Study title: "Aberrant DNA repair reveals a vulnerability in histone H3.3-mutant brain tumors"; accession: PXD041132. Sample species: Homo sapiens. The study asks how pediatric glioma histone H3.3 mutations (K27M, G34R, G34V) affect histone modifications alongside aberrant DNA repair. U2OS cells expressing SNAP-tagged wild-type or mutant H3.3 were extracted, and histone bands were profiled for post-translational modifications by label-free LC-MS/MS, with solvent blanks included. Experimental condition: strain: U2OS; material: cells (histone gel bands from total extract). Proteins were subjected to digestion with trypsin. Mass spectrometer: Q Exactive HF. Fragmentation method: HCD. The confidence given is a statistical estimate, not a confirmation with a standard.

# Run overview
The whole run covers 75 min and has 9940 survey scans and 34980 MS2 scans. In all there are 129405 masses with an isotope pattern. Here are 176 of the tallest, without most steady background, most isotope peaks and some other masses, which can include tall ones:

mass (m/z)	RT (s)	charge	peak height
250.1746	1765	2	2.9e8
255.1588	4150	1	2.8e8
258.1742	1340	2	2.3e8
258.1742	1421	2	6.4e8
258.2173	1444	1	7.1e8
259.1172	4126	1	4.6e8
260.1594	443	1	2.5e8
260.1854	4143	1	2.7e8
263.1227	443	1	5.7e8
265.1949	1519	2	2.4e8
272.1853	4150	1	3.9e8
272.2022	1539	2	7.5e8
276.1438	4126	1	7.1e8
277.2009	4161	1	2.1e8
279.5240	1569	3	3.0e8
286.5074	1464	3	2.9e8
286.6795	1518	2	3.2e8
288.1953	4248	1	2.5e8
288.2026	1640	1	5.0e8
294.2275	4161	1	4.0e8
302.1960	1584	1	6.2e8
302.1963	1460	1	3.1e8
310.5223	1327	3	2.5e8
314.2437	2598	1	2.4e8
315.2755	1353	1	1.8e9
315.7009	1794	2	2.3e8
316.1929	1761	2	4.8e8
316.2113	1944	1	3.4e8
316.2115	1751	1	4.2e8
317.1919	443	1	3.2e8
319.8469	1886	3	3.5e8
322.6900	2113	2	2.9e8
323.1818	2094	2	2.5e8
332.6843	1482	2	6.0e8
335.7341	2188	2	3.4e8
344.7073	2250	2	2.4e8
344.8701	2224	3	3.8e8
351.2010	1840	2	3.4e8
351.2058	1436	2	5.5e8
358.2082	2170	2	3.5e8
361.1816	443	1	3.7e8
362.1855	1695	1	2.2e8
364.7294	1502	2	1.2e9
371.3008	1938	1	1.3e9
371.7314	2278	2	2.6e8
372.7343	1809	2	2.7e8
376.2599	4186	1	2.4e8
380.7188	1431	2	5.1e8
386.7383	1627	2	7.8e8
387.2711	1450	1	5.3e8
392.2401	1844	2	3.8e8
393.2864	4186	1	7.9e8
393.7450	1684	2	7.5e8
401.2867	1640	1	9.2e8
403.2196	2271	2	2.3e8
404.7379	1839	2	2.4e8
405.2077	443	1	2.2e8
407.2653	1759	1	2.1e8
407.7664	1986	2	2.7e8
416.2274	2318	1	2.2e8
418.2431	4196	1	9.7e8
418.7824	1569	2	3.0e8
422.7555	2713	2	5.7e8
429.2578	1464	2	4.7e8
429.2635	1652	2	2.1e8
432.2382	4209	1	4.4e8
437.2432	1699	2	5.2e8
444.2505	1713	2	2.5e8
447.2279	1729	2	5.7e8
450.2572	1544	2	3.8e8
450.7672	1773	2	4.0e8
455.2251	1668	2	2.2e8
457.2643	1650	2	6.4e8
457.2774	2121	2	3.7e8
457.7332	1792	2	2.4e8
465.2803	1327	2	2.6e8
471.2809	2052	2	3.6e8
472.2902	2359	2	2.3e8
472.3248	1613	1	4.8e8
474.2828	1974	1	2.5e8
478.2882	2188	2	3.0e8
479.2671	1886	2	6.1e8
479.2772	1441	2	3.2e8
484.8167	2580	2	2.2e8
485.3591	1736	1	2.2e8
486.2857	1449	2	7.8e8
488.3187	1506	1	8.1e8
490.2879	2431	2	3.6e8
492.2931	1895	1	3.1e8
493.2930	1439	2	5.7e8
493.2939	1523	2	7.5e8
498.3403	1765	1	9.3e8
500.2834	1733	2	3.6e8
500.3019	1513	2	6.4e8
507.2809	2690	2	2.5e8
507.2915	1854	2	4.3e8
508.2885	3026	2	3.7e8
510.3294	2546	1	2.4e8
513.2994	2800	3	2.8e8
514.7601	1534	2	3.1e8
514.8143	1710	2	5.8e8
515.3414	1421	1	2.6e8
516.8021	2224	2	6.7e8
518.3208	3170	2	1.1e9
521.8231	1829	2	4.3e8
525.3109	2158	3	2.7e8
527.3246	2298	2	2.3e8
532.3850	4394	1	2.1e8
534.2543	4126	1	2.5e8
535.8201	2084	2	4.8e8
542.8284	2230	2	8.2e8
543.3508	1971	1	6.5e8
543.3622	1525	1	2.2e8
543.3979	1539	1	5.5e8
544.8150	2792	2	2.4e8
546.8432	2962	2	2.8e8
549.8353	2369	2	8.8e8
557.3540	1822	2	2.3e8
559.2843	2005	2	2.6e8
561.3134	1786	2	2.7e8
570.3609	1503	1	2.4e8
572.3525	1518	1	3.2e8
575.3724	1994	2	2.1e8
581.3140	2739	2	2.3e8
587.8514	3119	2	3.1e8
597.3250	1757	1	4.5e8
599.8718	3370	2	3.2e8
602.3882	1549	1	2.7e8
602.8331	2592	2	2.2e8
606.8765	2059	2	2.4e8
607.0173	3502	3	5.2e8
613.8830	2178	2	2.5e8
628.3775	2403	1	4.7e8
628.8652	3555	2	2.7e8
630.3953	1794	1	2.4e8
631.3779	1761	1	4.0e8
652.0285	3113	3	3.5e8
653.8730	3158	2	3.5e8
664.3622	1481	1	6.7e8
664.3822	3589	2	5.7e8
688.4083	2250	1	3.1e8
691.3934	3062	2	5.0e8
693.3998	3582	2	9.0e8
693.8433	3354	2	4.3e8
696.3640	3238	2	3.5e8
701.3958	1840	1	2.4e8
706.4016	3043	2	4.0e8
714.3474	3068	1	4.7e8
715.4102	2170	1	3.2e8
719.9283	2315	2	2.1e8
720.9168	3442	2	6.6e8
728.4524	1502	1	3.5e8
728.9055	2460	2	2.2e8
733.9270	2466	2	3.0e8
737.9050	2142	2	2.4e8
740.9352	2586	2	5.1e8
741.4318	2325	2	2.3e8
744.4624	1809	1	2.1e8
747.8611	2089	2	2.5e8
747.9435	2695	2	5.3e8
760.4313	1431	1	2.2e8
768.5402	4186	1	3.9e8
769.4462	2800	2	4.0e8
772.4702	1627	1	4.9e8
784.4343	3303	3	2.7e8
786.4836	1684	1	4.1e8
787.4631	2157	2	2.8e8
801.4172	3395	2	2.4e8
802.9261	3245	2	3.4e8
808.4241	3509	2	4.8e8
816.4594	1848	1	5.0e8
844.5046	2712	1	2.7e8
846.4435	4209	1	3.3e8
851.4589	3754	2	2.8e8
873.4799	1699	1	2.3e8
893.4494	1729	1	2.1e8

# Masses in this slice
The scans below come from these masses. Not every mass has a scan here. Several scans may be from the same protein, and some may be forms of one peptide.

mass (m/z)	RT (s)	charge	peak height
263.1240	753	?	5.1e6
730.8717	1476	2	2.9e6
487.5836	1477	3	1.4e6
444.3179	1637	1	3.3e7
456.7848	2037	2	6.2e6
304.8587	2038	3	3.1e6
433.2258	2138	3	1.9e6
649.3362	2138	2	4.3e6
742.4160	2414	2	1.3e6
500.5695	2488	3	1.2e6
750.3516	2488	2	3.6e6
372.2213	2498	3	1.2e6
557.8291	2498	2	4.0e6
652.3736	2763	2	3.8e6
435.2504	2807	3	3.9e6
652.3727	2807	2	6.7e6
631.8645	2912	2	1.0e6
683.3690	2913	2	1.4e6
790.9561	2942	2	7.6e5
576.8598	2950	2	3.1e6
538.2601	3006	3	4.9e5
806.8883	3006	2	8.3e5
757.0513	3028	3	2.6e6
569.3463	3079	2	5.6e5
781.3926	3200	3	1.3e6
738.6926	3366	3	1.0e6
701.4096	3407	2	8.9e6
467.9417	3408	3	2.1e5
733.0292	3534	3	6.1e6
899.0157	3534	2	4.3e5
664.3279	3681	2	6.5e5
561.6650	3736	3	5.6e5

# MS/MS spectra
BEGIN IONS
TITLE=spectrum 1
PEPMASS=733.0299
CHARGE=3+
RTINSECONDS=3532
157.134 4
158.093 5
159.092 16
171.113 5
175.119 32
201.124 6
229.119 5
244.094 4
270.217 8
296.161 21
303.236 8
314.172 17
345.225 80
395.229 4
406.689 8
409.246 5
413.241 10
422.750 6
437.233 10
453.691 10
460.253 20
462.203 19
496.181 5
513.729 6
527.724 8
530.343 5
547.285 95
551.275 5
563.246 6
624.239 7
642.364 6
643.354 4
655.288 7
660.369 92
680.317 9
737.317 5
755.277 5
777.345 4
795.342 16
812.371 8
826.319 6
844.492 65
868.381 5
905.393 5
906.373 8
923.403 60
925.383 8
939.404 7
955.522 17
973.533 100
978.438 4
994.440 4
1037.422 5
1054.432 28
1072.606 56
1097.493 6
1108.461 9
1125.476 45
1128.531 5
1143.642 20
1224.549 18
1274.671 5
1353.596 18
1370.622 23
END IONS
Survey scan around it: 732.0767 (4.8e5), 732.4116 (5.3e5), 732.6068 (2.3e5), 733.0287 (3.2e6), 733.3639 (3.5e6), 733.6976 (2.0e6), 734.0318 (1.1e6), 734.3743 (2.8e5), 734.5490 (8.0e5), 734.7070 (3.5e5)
Peptide candidates:
1. WLHNEDQMAVEK[Propionyl]LSDGIR (90%)
Peak assignments: 158.09: y1-17, 159.09: immonium W, 171.11: internal AV, 175.12: y1, 201.12: internal LS, 229.12: internal VE, 244.09: internal NE, 296.16: internal EK[Propionyl]-18, 314.17: internal EK[Propionyl], 345.23: y3, 395.23: internal VEK[Propionyl]-18, 413.24: internal VEK[Propionyl], 422.75: y7^2, 437.23: b3, 453.69: b7-17^2, 460.25: y4, 462.20: b7^2, 496.18: internal HNED, 527.72: b8^2, 547.29: y5, 551.28: b4, 563.25: b9^2, 642.36: y6-18, 660.37: y6, 680.32: b5, 795.34: b6, 844.49: y7, 905.39: b7-18, 906.37: b7-17, 923.40: b7, 955.52: y8-18, 973.53: y8, 1037.42: b8-17, 1054.43: b8, 1072.61: y9, 1097.49: a9, 1108.46: b9-17, 1125.48: b9, 1143.64: y10, 1224.55: b10, 1274.67: y11, 1353.60: b11

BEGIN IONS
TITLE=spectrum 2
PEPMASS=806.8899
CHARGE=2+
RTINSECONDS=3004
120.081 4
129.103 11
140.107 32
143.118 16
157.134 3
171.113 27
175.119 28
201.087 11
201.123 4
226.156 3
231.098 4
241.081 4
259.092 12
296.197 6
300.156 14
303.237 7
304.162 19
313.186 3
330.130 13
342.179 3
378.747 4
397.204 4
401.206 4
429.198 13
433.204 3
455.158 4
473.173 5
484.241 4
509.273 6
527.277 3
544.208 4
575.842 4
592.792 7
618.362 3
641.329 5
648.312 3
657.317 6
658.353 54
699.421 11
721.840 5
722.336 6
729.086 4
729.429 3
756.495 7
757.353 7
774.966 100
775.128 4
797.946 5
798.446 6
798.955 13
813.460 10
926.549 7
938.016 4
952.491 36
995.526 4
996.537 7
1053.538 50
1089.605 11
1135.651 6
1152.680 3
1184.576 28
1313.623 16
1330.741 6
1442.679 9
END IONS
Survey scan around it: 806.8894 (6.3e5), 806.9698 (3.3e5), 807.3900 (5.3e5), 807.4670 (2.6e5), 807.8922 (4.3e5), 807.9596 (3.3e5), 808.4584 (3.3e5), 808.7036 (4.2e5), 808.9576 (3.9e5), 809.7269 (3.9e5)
Peptide candidates:
1. VAEEMTFFPKEER (99%)
Peak assignments: 120.08: immonium F, 143.12: a2, 171.11: b2, 175.12: y1, 201.09: internal AE, 226.16: internal PK, 231.10: internal EE-28, 241.08: internal EE-18, 259.09: internal EE, 300.16: b3, 304.16: y2, 330.13: internal AEE, 401.21: a4, 429.20: b4, 433.20: y3, 484.24: internal PKEE, 527.28: y8^2, 592.79: y9^2, 641.33: y5-17, 648.31: y10-18^2, 657.32: y10^2, 658.35: y5, 721.84: y11^2, 722.34: y11^2 isotope, 757.35: y12^2, 952.49: y7, 1053.54: y8, 1184.58: y9, 1313.62: y10, 1442.68: y11

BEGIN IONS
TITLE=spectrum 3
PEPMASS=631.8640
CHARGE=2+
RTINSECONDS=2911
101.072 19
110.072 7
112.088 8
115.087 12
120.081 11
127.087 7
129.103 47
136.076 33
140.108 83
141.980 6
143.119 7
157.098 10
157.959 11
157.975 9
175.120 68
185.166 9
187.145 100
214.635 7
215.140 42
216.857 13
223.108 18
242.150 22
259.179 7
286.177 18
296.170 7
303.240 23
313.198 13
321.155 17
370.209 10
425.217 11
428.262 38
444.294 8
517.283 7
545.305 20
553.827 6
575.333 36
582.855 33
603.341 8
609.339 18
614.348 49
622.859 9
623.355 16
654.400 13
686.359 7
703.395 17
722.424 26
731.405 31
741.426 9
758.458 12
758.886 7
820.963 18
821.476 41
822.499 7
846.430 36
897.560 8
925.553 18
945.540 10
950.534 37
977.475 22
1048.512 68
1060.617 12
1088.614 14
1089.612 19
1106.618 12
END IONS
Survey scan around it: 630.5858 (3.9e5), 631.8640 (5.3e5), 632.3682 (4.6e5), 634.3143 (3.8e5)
Peptide candidates:
1. GVREVLSK[Propionyl]YR (90%)
Peak assignments: 112.09: immonium R-17, 129.10: a2, 136.08: immonium Y, 157.10: b2, 175.12: y1, 296.17: b3-17, 313.20: b3, 321.16: y2-17, 425.22: b4-17, 545.31: y8-17^2, 553.83: y8^2, 609.34: y4, 622.86: precursor-18^2, 623.36: precursor-17^2, 654.40: b6, 722.42: y5, 741.43: b7, 821.48: y6, 897.56: a8, 925.55: b8, 950.53: y7, 1060.62: a9, 1088.61: b9, 1089.61: y8-17, 1106.62: y8

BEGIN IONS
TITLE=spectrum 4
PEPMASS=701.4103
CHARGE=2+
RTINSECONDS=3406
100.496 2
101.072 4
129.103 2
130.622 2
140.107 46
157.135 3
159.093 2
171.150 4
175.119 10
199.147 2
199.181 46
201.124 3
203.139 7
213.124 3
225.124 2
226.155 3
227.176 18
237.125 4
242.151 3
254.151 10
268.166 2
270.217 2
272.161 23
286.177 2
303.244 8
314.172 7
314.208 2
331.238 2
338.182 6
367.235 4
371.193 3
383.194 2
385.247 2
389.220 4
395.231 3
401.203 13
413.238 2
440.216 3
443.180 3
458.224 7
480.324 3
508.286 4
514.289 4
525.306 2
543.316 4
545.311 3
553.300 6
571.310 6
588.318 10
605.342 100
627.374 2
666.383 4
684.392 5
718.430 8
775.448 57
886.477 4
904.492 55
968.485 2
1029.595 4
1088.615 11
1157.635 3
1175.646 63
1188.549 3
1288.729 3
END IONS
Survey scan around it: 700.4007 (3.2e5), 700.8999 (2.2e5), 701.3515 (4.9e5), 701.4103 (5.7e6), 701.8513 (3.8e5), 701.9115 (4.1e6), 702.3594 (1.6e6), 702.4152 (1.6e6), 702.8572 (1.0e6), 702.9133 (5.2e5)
Peptide candidates:
1. IISK[Propionyl]EGIPGLYR (90%)
Peak assignments: 175.12: y1, 199.18: a2, 201.12: internal IS, 227.18: b2, 254.15: internal SK[Propionyl]-18, 268.17: internal GIP, 272.16: internal SK[Propionyl], 286.18: internal K[Propionyl]E-28, 314.17: internal K[Propionyl]E, 314.21: b3, 338.18: y2, 367.24: internal ISK[Propionyl]-18, 371.19: internal K[Propionyl]EG, 383.19: internal SK[Propionyl]E-18, 385.25: internal ISK[Propionyl], 401.20: internal SK[Propionyl]E, 458.22: internal SK[Propionyl]EG, 480.32: b4-18, 508.29: y4, 514.29: internal ISK[Propionyl]E, 605.34: y5, 627.37: b5, 666.38: b6-18, 684.39: b6, 718.43: y6, 775.45: y7, 886.48: y8-18, 904.49: y8, 1088.62: y9, 1157.64: y10-18, 1175.65: y10, 1288.73: y11

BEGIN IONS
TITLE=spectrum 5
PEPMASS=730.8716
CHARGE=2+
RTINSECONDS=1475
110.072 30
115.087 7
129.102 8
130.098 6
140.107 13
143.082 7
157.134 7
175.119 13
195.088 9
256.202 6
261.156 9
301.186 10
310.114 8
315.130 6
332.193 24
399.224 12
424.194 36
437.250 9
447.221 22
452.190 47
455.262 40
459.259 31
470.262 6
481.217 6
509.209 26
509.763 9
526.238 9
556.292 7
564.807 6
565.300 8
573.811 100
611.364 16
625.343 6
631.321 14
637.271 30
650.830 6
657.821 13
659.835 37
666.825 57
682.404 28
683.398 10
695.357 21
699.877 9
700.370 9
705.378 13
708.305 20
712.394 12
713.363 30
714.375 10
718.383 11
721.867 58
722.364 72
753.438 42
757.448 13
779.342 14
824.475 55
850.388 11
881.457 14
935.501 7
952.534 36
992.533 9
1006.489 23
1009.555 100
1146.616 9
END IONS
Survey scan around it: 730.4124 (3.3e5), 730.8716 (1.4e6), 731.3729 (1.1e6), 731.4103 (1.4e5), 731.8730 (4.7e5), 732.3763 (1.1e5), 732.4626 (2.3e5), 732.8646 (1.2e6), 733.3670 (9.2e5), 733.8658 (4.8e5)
Peptide candidates:
1. AAGDHGQAAARPGPGK (99%)
Peak assignments: 110.07: immonium H, 115.09: a2, 129.10: y1-18, 143.08: b2, 195.09: internal HG, 301.19: y3, 310.11: internal GDH, 315.13: b4, 424.19: a5, 452.19: b5, 455.26: y5, 481.22: a6, 509.21: b6, 565.30: y12-17^2, 573.81: y12^2, 611.36: y6, 631.32: y13^2, 637.27: b7, 650.83: y14-18^2, 657.82: b15^2, 659.84: y14^2, 682.40: y7, 695.36: y15^2, 708.31: b8, 721.87: precursor-18^2, 722.36: precursor-17^2, 753.44: y8, 779.34: b9, 824.48: y9, 850.39: b10, 935.50: y10-17, 952.53: y10, 992.53: y11-17, 1006.49: b11, 1009.56: y11, 1146.62: y12

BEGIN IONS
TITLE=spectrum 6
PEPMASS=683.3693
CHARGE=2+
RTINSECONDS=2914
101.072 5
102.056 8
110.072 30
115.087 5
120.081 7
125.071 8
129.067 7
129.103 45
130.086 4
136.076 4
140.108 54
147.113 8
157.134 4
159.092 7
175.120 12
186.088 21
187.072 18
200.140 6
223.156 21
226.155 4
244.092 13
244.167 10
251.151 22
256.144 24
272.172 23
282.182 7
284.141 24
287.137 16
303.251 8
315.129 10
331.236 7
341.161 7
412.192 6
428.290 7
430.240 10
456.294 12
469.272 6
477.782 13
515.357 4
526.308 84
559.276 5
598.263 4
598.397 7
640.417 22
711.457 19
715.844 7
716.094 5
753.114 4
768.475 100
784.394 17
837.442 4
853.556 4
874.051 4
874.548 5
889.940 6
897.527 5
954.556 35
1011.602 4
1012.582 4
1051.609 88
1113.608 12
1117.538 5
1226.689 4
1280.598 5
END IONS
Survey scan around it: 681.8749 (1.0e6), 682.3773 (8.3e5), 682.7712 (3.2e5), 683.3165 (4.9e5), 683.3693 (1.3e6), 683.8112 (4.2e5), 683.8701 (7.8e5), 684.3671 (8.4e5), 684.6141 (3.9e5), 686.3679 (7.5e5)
Peptide candidates:
1. AGGEPWGAK[Propionyl]K[Propionyl]PR (90%)
Peak assignments: 101.07: a2, 102.06: immonium E, 129.07: b2, 159.09: immonium W, 175.12: y1, 186.09: b3, 187.07: internal GE, 244.09: internal GGE, 256.14: internal PW-28, 272.17: y2, 282.18: internal K[Propionyl]P, 284.14: internal PW, 287.14: a4, 315.13: b4, 341.16: internal PWG, 456.29: y3, 469.27: y7-17^2, 477.78: y7^2, 526.31: y8^2, 598.26: b6, 640.42: y4, 711.46: y5, 768.48: y6, 954.56: y7, 1051.61: y8

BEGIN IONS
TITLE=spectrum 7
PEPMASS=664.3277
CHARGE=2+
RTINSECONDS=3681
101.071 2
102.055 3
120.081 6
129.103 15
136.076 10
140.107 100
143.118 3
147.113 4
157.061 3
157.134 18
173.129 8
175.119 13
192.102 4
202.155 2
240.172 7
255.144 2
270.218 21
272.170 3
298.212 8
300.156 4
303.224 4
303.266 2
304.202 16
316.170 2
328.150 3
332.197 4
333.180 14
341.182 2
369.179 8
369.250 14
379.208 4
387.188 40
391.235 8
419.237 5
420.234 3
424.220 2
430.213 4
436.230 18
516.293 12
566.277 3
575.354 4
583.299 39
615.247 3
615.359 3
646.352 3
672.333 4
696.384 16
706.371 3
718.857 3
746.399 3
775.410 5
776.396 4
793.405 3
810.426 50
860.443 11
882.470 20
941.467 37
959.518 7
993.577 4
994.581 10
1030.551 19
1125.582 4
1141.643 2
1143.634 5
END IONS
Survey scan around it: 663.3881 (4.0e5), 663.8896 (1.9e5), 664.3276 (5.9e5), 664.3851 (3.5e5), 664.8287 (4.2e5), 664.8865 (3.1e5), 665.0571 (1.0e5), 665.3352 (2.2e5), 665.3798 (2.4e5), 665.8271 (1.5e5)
Peptide candidates:
1. SDK[Propionyl]MNIFGGFR (90%)
Peak assignments: 120.08: immonium F, 175.12: y1, 369.18: b3-18, 379.21: y3, 387.19: b3, 430.21: internal K[Propionyl]MN, 436.23: y4, 566.28: y5-17, 583.30: y5, 615.25: b5-17, 696.38: y6, 793.41: y7-17, 810.43: y7, 941.47: y8, 1125.58: y9

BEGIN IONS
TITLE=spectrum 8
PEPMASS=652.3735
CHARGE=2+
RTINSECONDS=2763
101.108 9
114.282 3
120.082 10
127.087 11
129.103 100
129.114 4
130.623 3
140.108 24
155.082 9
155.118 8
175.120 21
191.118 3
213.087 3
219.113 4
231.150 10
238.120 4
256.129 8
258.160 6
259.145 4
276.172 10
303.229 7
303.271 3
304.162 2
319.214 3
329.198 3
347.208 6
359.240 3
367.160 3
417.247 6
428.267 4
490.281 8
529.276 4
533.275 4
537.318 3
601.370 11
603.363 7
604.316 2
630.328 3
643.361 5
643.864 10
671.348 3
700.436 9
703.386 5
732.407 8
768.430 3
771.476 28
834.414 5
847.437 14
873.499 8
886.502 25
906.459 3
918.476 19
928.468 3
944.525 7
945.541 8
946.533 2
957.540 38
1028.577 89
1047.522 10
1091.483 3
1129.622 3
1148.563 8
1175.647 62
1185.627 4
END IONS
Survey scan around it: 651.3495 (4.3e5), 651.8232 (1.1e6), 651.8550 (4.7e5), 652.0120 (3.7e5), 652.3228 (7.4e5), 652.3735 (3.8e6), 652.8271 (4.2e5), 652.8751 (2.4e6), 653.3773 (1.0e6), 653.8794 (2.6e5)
Peptide candidates:
1. KFAADAVK[Propionyl]LER (90%)
Peak assignments: 101.11: a1, 120.08: immonium F, 129.11: immonium R, 175.12: y1, 191.12: internal FA-28, 219.11: internal FA, 258.16: b2-18, 259.15: b2-17, 276.17: b2, 304.16: y2, 319.21: a3, 329.20: b3-18, 347.21: b3, 417.25: y3, 533.28: b5, 601.37: y4, 604.32: b6, 643.86: precursor-17^2, 700.44: y5, 703.39: b7, 771.48: y6, 886.50: y7, 957.54: y8, 1028.58: y9, 1129.62: b10, 1175.65: y10

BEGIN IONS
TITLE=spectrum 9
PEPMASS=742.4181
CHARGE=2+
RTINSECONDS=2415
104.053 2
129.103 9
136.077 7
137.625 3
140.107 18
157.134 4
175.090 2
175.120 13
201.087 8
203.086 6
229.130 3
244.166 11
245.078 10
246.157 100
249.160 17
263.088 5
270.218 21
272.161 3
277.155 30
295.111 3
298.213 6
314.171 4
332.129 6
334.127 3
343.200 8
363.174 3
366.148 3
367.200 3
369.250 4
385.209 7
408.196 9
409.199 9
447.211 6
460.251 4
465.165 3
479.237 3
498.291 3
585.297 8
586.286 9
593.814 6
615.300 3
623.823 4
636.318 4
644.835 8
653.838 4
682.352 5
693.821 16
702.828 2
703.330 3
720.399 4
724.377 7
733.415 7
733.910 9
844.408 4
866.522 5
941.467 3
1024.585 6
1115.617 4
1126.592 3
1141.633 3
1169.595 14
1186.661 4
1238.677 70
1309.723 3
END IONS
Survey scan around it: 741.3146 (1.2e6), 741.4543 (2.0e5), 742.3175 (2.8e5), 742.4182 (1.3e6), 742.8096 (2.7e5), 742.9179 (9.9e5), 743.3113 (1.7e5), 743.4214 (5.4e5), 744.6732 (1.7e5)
Peptide candidates:
1. K[Propionyl]IPGRVSTEVDAR (40%)
Peak assignments: 157.13: a1, 175.12: y1, 229.13: y2-17, 246.16: y2, 270.22: a2, 298.21: b2, 460.25: y4, 585.30: y11-17^2, 593.81: y11^2, 733.42: precursor-18^2, 733.91: precursor-17^2, 1024.59: b9, 1169.60: y11-17, 1238.68: b11, 1309.72: b12

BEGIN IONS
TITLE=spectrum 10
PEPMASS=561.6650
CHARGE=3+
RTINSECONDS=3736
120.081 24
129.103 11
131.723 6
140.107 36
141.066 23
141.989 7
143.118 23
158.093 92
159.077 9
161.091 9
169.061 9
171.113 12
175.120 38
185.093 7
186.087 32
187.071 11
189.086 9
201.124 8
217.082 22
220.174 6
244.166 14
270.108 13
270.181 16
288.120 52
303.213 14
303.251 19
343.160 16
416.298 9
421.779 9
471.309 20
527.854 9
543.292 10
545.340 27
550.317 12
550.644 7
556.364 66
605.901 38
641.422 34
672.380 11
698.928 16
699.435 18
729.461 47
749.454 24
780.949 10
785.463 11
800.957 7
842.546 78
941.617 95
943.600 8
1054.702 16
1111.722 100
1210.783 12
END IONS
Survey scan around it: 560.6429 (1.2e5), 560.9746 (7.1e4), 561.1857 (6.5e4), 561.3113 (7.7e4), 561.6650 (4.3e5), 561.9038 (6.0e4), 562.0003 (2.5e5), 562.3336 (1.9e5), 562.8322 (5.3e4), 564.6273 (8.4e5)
Peptide candidates:
1. NATDAVGIVLK[Propionyl]ELKR (90%)
Peak assignments: 143.12: internal AV-28, 158.09: a2, 159.08: internal DA-28, 169.06: b2-17, 171.11: internal AV, 175.12: y1, 186.09: b2, 187.07: internal DA, 189.09: internal TD-28, 217.08: internal TD, 270.11: b3-17, 270.18: internal VGI, 288.12: internal ATD, 303.21: y2, 343.16: internal DAVG, 416.30: y3, 421.78: y6^2, 471.31: y7^2, 527.85: y8^2, 545.34: y4, 556.36: y9^2, 605.90: y10^2, 641.42: y11^2, 698.93: y12^2, 699.44: y12^2 isotope, 729.46: y5, 749.45: y13^2, 842.55: y6, 941.62: y7, 1054.70: y8, 1111.72: y9, 1210.78: y10

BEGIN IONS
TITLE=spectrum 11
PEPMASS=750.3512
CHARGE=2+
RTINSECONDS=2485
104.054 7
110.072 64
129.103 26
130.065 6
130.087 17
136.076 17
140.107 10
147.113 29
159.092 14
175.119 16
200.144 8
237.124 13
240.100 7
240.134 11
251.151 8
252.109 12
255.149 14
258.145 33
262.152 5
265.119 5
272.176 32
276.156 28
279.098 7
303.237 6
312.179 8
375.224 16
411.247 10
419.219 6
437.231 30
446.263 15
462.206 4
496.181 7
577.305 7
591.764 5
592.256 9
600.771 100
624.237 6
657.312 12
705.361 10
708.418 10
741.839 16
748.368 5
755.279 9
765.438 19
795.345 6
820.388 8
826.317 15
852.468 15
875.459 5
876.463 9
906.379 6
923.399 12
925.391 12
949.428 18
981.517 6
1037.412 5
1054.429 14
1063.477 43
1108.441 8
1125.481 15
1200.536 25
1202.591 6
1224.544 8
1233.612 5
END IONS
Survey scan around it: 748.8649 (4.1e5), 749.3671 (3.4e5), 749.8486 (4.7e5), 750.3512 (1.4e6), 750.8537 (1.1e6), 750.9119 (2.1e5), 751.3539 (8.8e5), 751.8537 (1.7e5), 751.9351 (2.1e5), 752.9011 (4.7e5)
Against scan 1, the neutral mass is about 697.38 Da lighter. Shared peaks include scan 1's b3, b6, b7, b7^2, b9 and b10. Moved by the same mass: that scan's y7 to 147.11 (y1 here), y8 to 276.16 (y2 here), y9 to 375.22 (y3 here), y10 to 446.26 (y4 here), y11 to 577.31 (y5 here).
Peptide candidates:
1. WLHNEDQMAVEK (99%)
Peak assignments: 104.05: immonium M, 110.07: immonium H, 129.10: y1-18, 130.09: y1-17, 147.11: y1, 159.09: immonium W, 251.15: internal LH, 252.11: internal HN, 258.15: y2-18, 272.18: a2, 276.16: y2, 375.22: y3, 419.22: b3-18, 437.23: b3, 446.26: y4, 462.21: b7^2, 496.18: internal HNED, 577.31: y5, 591.76: y10-18^2, 592.26: y10-17^2, 600.77: y10^2, 657.31: y11^2, 705.36: y6, 741.84: precursor-17^2, 795.35: b6, 820.39: y7, 906.38: b7-17, 923.40: b7, 949.43: y8, 1037.41: b8-17, 1063.48: y9, 1125.48: b9, 1200.54: y10, 1224.54: b10

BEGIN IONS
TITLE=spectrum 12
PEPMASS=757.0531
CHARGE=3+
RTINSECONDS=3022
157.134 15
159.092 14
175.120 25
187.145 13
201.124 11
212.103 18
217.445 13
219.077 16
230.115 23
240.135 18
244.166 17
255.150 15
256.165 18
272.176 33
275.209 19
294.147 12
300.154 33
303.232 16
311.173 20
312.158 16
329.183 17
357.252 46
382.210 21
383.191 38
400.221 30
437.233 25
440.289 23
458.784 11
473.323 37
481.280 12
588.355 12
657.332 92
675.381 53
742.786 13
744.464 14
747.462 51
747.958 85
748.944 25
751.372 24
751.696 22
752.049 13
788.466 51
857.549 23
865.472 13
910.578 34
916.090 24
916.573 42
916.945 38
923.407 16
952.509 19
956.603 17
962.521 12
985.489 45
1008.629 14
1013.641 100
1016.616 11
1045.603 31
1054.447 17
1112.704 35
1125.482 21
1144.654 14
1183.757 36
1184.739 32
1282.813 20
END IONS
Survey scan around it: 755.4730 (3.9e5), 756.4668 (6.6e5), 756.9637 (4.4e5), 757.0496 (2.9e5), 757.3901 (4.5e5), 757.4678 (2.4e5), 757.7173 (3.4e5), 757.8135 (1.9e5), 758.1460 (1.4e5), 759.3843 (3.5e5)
Compared with scan 11, the neutral mass is about 769.45 Da heavier. Recurring here: scan 11's b3, b7 and b9. Shifted by that mass, divided by the ion's charge: scan 11's y1 to 916.57 (y8 here), y2 to 1045.60 (y9 here), y3 to 1144.65 (y10 here), y10^2 to 985.49 (y17^2 here).
Peptide candidates:
1. WLHNEDQMAVEKLSDGIRK (99%)
Peak assignments: 159.09: immonium W, 272.18: a2, 300.15: internal AVE, 329.18: y6-18^2, 437.23: b3, 458.78: y8^2, 473.32: y4, 588.36: y5, 657.33: y17^3, 675.38: y6, 751.37: precursor-17^3, 788.47: y7, 916.57: y8, 923.41: b7, 985.49: y17^2, 1045.60: y9, 1054.45: b8, 1125.48: b9, 1144.65: y10

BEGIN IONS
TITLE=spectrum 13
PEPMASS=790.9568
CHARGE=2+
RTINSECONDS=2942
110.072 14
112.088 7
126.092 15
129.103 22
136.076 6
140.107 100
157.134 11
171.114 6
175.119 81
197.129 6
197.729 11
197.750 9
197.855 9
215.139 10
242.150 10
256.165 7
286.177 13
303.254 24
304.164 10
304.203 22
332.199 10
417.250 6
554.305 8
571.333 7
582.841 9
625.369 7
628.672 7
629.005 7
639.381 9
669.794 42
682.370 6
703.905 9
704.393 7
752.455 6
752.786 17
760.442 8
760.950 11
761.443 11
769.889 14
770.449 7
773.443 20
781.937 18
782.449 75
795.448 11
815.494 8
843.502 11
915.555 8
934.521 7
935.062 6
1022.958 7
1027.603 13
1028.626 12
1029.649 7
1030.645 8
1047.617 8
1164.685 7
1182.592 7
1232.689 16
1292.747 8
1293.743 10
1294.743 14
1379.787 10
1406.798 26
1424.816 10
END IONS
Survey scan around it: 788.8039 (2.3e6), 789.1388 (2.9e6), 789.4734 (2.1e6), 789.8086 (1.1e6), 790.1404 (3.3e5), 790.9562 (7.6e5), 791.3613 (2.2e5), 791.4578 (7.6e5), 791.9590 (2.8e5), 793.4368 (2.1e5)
Peptide candidates:
1. K[Propionyl]FGQLRLQHLER (75%)
2. [Propionyl]-KFGQLRLQHLER (10%)
Peak assignments for the leading candidate: 110.07: immonium H, 112.09: immonium R-17, 157.13: a1, 175.12: y1, 242.15: internal QL, 304.16: y2, 304.20: a2, 332.20: b2, 417.25: y3, 554.31: y4, 582.84: b9^2, 625.37: y10^2, 639.38: b10^2, 682.37: y5, 703.91: b11^2, 782.45: precursor-17^2, 795.45: y6, 934.52: y7-17, 1027.60: b8, 1047.62: y8-17, 1164.69: b9, 1232.69: y10-17, 1379.79: y11-17, 1406.80: b11

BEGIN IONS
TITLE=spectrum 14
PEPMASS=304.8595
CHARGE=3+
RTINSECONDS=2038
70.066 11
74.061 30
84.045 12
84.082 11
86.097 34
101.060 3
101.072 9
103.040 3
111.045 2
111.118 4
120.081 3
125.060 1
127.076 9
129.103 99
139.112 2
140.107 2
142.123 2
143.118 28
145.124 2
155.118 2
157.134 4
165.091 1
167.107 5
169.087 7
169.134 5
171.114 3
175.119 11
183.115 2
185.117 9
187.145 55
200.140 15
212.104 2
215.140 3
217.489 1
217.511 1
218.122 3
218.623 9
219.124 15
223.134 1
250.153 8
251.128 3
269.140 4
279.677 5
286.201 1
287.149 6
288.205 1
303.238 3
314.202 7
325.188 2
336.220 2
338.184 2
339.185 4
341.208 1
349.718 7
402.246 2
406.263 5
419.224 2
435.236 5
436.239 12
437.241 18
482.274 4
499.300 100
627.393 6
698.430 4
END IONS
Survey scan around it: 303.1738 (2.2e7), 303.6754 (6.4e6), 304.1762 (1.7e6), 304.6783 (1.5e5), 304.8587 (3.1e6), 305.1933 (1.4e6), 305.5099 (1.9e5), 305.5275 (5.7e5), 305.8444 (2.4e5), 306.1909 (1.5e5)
Peptide candidates:
1. TLAKPNIR (99%)
Peak assignments: 70.07: immonium P, 74.06: a1, 84.08: immonium K-17, 86.10: immonium L/I, 175.12: y1, 187.15: a2, 200.14: internal AK, 212.10: internal PN, 215.14: b2, 250.15: y4^2, 288.21: y2, 314.20: y5^2, 325.19: internal PNI, 341.21: y6-17^2, 349.72: y6^2, 402.25: y3, 406.26: y7^2, 482.27: y4-17, 499.30: y4, 627.39: y5, 698.43: y6

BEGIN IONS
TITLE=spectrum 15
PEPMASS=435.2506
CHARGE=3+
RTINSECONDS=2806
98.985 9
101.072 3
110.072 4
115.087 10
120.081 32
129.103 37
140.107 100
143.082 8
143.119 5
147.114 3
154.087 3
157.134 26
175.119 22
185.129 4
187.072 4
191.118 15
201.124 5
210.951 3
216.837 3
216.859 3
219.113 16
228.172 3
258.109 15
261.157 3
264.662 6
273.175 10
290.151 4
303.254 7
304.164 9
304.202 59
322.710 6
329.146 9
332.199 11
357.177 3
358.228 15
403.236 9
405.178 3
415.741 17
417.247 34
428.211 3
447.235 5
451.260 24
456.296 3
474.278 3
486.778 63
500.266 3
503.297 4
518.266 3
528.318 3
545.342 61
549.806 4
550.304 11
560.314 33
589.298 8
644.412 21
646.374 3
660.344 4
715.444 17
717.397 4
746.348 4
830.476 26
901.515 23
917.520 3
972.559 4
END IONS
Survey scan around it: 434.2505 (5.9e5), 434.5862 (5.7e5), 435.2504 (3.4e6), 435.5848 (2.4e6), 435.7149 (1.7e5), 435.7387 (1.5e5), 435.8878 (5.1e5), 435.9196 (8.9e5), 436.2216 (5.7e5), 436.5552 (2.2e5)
The same neutral mass as scan 8, at another charge. A modification may sit on another residue here, which would move the fragments between the two sites. Shared peaks include that scan's y1, y2 and y3.
Peptide candidates:
1. K[Propionyl]FAADAVKLER (85%)
Peak assignments: 115.09: internal AA-28, 120.08: immonium F, 143.08: internal AA, 157.13: a1, 175.12: y1, 187.07: internal AD, 191.12: internal FA-28, 219.11: internal FA, 228.17: internal VK, 258.11: internal AAD, 264.66: y4-17^2, 273.18: y4^2, 290.15: internal FAA, 304.16: y2, 304.20: a2, 322.71: y5^2, 329.15: internal AADA, 332.20: b2, 357.18: internal ADAV, 358.23: y6^2, 403.24: b3, 405.18: internal FAAD, 415.74: y7^2, 417.25: y3, 451.26: y8^2, 474.28: b4, 486.78: y9^2, 528.32: y4-17, 545.34: y4, 560.31: y10^2, 589.30: b5, 644.41: y5, 660.34: b6, 715.44: y6, 830.48: y7, 901.52: y8, 972.56: y9

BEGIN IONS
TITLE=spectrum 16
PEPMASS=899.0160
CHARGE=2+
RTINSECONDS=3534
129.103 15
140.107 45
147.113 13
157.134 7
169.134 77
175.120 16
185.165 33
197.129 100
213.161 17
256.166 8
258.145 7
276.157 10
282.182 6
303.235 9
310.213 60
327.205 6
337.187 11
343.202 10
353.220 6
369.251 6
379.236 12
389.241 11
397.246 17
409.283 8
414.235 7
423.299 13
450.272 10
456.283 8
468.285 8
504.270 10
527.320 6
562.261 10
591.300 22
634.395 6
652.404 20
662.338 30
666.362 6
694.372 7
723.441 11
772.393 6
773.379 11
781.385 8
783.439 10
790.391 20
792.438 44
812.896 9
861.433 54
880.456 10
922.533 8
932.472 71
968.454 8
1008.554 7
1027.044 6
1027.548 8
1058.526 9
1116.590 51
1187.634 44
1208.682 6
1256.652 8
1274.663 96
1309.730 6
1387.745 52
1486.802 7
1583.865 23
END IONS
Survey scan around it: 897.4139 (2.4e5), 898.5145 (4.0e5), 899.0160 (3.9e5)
Peptide candidates:
1. LVPVLSAK[Propionyl]AAQASDLEK selected as M+1 (90%)
Peak assignments: 129.10: y1-18, 147.11: y1, 169.13: internal VP-28, 185.17: a2, 197.13: internal VP, 213.16: b2, 256.17: internal AK[Propionyl], 258.15: y2-18, 276.16: y2, 310.21: b3, 327.21: internal AK[Propionyl]A, 389.24: y3, 397.25: internal PVLS, 409.28: b4, 414.24: internal SAK[Propionyl]A, 456.28: internal LSAK[Propionyl], 468.29: internal PVLSA, 504.27: y4, 591.30: y5, 652.40: internal PVLSAK[Propionyl], 662.34: y6, 694.37: y13^2, 772.39: y7-18, 783.44: y15-18^2, 790.39: y7, 792.44: y15^2, 861.43: y8, 932.47: y9, 1116.59: y10, 1187.63: y11, 1256.65: y12-18, 1274.66: y12, 1387.75: y13, 1583.87: y15

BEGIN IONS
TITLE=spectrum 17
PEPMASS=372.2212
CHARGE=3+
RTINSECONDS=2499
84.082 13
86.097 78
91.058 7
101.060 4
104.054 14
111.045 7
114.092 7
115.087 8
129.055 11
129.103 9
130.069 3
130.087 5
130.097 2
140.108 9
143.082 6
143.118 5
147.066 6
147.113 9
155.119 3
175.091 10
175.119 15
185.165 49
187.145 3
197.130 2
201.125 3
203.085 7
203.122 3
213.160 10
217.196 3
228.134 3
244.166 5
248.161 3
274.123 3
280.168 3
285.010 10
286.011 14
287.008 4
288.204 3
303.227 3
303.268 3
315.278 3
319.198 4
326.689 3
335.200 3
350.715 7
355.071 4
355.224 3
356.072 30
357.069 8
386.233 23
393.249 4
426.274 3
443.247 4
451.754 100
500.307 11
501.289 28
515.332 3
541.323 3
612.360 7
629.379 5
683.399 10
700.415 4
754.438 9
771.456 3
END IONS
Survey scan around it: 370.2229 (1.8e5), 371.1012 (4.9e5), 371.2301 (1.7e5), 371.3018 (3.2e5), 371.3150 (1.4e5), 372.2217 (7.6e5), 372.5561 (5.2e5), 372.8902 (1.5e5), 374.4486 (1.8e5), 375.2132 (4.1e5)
Peptide candidates:
1. LVMAAANRLR (99%)
Peak assignments: 86.10: immonium L/I, 104.05: immonium M, 115.09: internal AA-28, 143.08: internal AA, 175.09: internal MA-28, 175.12: y1, 185.17: a2, 203.09: internal MA, 213.16: b2, 274.12: internal MAA, 288.20: y2, 350.72: y6^2, 386.23: y7^2, 443.25: y8-17^2, 451.75: y8^2, 501.29: y9^2, 541.32: y4-17, 612.36: y5-17, 629.38: y5, 683.40: y6-17, 700.42: y6, 754.44: y7-17, 771.46: y7

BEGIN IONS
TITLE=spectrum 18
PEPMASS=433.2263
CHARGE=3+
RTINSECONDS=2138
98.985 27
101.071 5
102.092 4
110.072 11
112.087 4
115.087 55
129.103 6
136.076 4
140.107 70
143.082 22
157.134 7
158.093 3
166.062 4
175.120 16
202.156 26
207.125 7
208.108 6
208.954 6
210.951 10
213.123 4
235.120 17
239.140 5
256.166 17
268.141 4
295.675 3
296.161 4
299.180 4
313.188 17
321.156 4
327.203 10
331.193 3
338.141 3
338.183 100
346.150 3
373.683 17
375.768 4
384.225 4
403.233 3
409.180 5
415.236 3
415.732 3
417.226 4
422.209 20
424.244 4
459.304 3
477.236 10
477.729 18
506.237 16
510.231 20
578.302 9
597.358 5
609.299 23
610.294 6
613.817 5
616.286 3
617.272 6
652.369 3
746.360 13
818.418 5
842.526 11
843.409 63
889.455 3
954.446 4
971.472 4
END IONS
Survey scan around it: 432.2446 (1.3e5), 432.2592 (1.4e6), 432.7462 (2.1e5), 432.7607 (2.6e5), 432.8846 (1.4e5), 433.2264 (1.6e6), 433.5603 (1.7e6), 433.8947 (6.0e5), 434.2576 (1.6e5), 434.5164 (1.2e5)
Peptide candidates:
1. AAK[Propionyl]QPHVGDYR (90%)
Peak assignments: 101.07: immonium Q, 110.07: immonium H, 112.09: immonium R-17, 115.09: a2, 136.08: immonium Y, 143.08: b2, 158.09: y1-17, 175.12: y1, 207.13: internal PH-28, 235.12: internal PH, 256.17: internal AK[Propionyl], 313.19: internal K[Propionyl]Q, 321.16: y2-17, 327.20: b3, 338.18: y2, 373.68: y6^2, 384.23: internal AK[Propionyl]Q, 409.18: internal HVGD, 422.21: y7^2, 477.24: y8-18^2, 477.73: y8-17^2, 506.24: internal PHVGD, 510.23: y4, 578.30: y9^2, 609.30: y5, 613.82: y10^2, 746.36: y6, 843.41: y7, 954.45: y8-17, 971.47: y8

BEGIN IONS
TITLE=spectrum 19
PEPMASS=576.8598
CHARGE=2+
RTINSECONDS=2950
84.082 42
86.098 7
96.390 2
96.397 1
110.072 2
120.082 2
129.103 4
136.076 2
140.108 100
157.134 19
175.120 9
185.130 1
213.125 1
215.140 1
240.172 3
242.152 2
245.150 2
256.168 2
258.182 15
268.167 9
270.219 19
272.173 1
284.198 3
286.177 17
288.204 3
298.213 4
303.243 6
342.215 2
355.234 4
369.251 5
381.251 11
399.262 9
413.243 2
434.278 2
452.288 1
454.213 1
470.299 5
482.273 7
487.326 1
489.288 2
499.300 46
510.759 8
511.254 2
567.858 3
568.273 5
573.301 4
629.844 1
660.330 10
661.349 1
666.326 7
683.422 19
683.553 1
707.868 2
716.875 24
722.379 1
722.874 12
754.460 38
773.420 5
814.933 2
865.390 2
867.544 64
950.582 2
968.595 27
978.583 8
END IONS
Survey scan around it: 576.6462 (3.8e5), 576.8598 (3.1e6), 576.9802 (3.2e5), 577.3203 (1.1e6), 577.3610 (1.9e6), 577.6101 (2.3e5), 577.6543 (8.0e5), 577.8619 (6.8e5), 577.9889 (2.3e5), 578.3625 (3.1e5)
Relative to scan 14, this peptide measures about 240.15 Da heavier. Shared peaks include scan 14's y1, y2 and y4. Shifted by that mass, divided by the ion's charge: that scan's y5 to 867.54 (y7 here), y5^2 to 434.28 (y7^2 here).
Peptide candidates:
1. K[Propionyl]TLAK[Propionyl]PNIR (90%)
Peak assignments: 86.10: immonium L/I, 157.13: a1, 175.12: y1, 185.13: internal LA, 215.14: internal TL, 256.17: internal AK[Propionyl], 258.18: a2, 268.17: b2-18, 286.18: b2, 288.20: y2, 342.22: y5^2, 369.25: internal LAK[Propionyl], 381.25: b3-18, 399.26: b3, 434.28: y7^2, 452.29: b4-18, 470.30: b4, 482.27: y4-17, 499.30: y4, 567.86: precursor-18^2, 683.42: y5, 754.46: y6, 867.54: y7, 950.58: y8-18, 968.60: y8

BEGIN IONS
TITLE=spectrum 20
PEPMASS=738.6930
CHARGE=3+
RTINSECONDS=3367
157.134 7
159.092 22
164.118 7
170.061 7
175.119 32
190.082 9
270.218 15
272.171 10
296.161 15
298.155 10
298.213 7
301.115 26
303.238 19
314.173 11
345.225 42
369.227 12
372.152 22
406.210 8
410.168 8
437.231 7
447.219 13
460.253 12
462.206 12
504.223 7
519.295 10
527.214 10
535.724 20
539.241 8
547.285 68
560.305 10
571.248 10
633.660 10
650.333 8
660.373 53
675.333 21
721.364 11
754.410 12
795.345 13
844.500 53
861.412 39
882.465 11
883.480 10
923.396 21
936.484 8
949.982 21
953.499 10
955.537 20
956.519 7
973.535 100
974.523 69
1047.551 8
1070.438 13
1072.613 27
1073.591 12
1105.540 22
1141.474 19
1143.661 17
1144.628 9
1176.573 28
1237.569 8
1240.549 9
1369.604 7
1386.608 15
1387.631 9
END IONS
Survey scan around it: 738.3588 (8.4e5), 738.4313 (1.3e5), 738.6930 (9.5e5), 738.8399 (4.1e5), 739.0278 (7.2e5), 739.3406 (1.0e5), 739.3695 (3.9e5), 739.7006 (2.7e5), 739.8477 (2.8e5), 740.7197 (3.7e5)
Compared with scan 1, this peptide measures about 16.99 Da heavier. Shared peaks include scan 1's b6, b7, b7^2, y1, y3, y4, y5 and y6.
Peptide candidates:
1. WLHNEDQM[Oxidation]AVEK[Carbamidomethyl]LSDGIR (80%)
2. WLHNEDQM[Oxidation]AVE[Carbamidomethyl]KLSDGIR (10%)
Peak assignments for the leading candidate: 159.09: immonium W, 175.12: y1, 345.23: y3, 437.23: b3, 460.25: y4, 462.21: b7^2, 527.21: b8-17^2, 535.72: b8^2, 547.29: y5, 571.25: b9^2, 660.37: y6, 795.35: b6, 923.40: b7, 956.52: y8-18, 974.52: y8, 1070.44: b8, 1073.59: y9, 1141.47: b9, 1144.63: y10, 1240.55: b10, 1369.60: b11

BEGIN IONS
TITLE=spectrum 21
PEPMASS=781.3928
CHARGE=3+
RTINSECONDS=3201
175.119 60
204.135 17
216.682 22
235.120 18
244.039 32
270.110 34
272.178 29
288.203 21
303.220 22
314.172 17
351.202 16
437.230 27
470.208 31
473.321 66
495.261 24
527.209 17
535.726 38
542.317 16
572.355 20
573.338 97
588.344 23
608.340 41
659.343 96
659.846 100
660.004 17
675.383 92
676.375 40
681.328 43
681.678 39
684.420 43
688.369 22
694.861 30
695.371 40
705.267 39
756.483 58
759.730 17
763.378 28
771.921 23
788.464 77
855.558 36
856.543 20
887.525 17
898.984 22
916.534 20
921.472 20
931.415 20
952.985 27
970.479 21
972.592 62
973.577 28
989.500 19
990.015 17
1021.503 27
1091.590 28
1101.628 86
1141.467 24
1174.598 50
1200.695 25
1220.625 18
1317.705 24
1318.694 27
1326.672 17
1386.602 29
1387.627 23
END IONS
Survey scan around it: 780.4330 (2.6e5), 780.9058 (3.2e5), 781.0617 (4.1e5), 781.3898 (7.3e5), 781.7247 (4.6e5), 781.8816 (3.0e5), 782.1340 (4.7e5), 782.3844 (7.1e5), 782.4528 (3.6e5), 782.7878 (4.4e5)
Peptide candidates:
1. WLHNEDQM[Oxidation]AVEK[Propionyl]LSDGIRK selected as M+1 (90%)
Peak assignments: 272.18: a2, 437.23: b3, 473.32: y4, 527.21: b8-17^2, 535.73: b8^2, 542.32: y9-18^2, 588.34: y5, 675.38: y6, 759.73: precursor-64^3, 788.46: y7, 952.99: y16^2, 972.59: y8, 989.50: y17-64^2, 1021.50: y17^2, 1101.63: y9, 1141.47: b9, 1200.70: y10

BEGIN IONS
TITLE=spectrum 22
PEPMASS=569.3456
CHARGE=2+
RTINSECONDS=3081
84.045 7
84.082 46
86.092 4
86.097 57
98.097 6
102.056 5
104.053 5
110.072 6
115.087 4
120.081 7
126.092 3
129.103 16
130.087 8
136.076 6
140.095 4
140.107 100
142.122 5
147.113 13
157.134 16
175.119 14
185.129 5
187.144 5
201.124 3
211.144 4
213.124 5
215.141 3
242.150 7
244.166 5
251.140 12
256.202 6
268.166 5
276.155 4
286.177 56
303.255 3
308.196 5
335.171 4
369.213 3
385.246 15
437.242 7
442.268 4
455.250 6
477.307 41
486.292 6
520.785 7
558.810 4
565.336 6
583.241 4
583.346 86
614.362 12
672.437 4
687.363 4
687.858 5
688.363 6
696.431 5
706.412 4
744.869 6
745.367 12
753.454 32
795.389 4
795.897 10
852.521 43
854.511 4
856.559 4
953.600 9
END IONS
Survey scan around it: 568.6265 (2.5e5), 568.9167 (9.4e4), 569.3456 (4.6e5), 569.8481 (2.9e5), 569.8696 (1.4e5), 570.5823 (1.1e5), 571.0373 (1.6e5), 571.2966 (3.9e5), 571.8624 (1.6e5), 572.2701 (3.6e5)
Peptide candidates:
1. TK[Propionyl]VGLPPLEK (90%)
Peak assignments: 84.05: immonium E-18, 84.08: immonium K-17, 86.10: immonium L/I, 102.06: immonium E, 129.10: y1-18, 130.09: y1-17, 147.11: y1, 211.14: internal LP, 268.17: b2-18, 276.16: y2, 286.18: b2, 308.20: internal LPP, 385.25: b3, 437.24: internal PPLE, 442.27: b4, 486.29: y4, 565.34: y5-18, 583.35: y5, 696.43: y6, 753.45: y7, 852.52: y8

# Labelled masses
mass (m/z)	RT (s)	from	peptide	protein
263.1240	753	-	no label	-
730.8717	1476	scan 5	AAGDHGQAAARPGPGK	TSPYL5
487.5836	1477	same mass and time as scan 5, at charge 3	AAGDHGQAAARPGPGK	TSPYL5
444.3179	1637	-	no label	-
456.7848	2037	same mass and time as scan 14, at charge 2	TLAKPNIR	HADHB
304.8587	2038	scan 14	TLAKPNIR	HADHB
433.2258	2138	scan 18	AAK[Propionyl]QPHVGDYR	PSME1
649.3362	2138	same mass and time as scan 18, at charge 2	AAK[Propionyl]QPHVGDYR	PSME1
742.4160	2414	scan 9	K[Propionyl]IPGRVSTEVDAR (only a guess)	TALDO1, if the peptide is right
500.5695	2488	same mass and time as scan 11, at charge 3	WLHNEDQMAVEK	TALDO1
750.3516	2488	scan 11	WLHNEDQMAVEK	TALDO1
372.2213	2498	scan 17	LVMAAANRLR	HADHB
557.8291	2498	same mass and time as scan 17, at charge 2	LVMAAANRLR	HADHB
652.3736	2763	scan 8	KFAADAVK[Propionyl]LER	TALDO1
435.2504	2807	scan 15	K[Propionyl]FAADAVKLER	TALDO1
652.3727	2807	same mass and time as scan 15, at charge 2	K[Propionyl]FAADAVKLER	TALDO1
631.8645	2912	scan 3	GVREVLSK[Propionyl]YR	BYSL
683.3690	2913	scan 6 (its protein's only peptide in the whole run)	AGGEPWGAK[Propionyl]K[Propionyl]PR	CCAR2 (rests on one peptide)
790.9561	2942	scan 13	K[Propionyl]FGQLRLQHLER (uncertain)	TSPYL5, if the peptide is right
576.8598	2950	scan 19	K[Propionyl]TLAK[Propionyl]PNIR	HADHB
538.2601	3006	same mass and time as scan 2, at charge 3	VAEEMTFFPKEER	TOR1A
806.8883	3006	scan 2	VAEEMTFFPKEER	TOR1A
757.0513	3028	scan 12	WLHNEDQMAVEKLSDGIRK	TALDO1
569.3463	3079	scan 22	TK[Propionyl]VGLPPLEK	HADHB
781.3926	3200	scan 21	WLHNEDQM[Oxidation]AVEK[Propionyl]LSDGIRK selected as M+1	TALDO1
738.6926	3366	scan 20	WLHNEDQM[Oxidation]AVEK[Carbamidomethyl]LSDGIR (site uncertain)	TALDO1
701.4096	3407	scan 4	IISK[Propionyl]EGIPGLYR	SLC25A24
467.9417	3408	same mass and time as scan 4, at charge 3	IISK[Propionyl]EGIPGLYR	SLC25A24
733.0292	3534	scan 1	WLHNEDQMAVEK[Propionyl]LSDGIR	TALDO1
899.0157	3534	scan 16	LVPVLSAK[Propionyl]AAQASDLEK selected as M+1	TALDO1
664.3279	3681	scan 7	SDK[Propionyl]MNIFGGFR	SLC25A24
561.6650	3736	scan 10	NATDAVGIVLK[Propionyl]ELKR	DAP3

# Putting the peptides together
- Scans 1, 8, 11, 12, 15, 16, 20 and 21: 5 peptides of Transaldolase (TALDO1, P37837). These scans cover residues 270-286 and 296-324 of its 337 residues. Scan 9 may belong here too.
- Scans 4 and 7: 2 peptides of Mitochondrial adenyl nucleotide antiporter SLC25A24 (SLC25A24, Q6NUK1). These scans cover residues 229-239 and 434-445 of its 477 residues.
- Scans 14, 17, 19 and 22: 4 peptides of Trifunctional enzyme subunit beta, mitochondrial (HADHB, P55084). These scans cover residues 44-52, 407-416 and 437-446 of its 474 residues.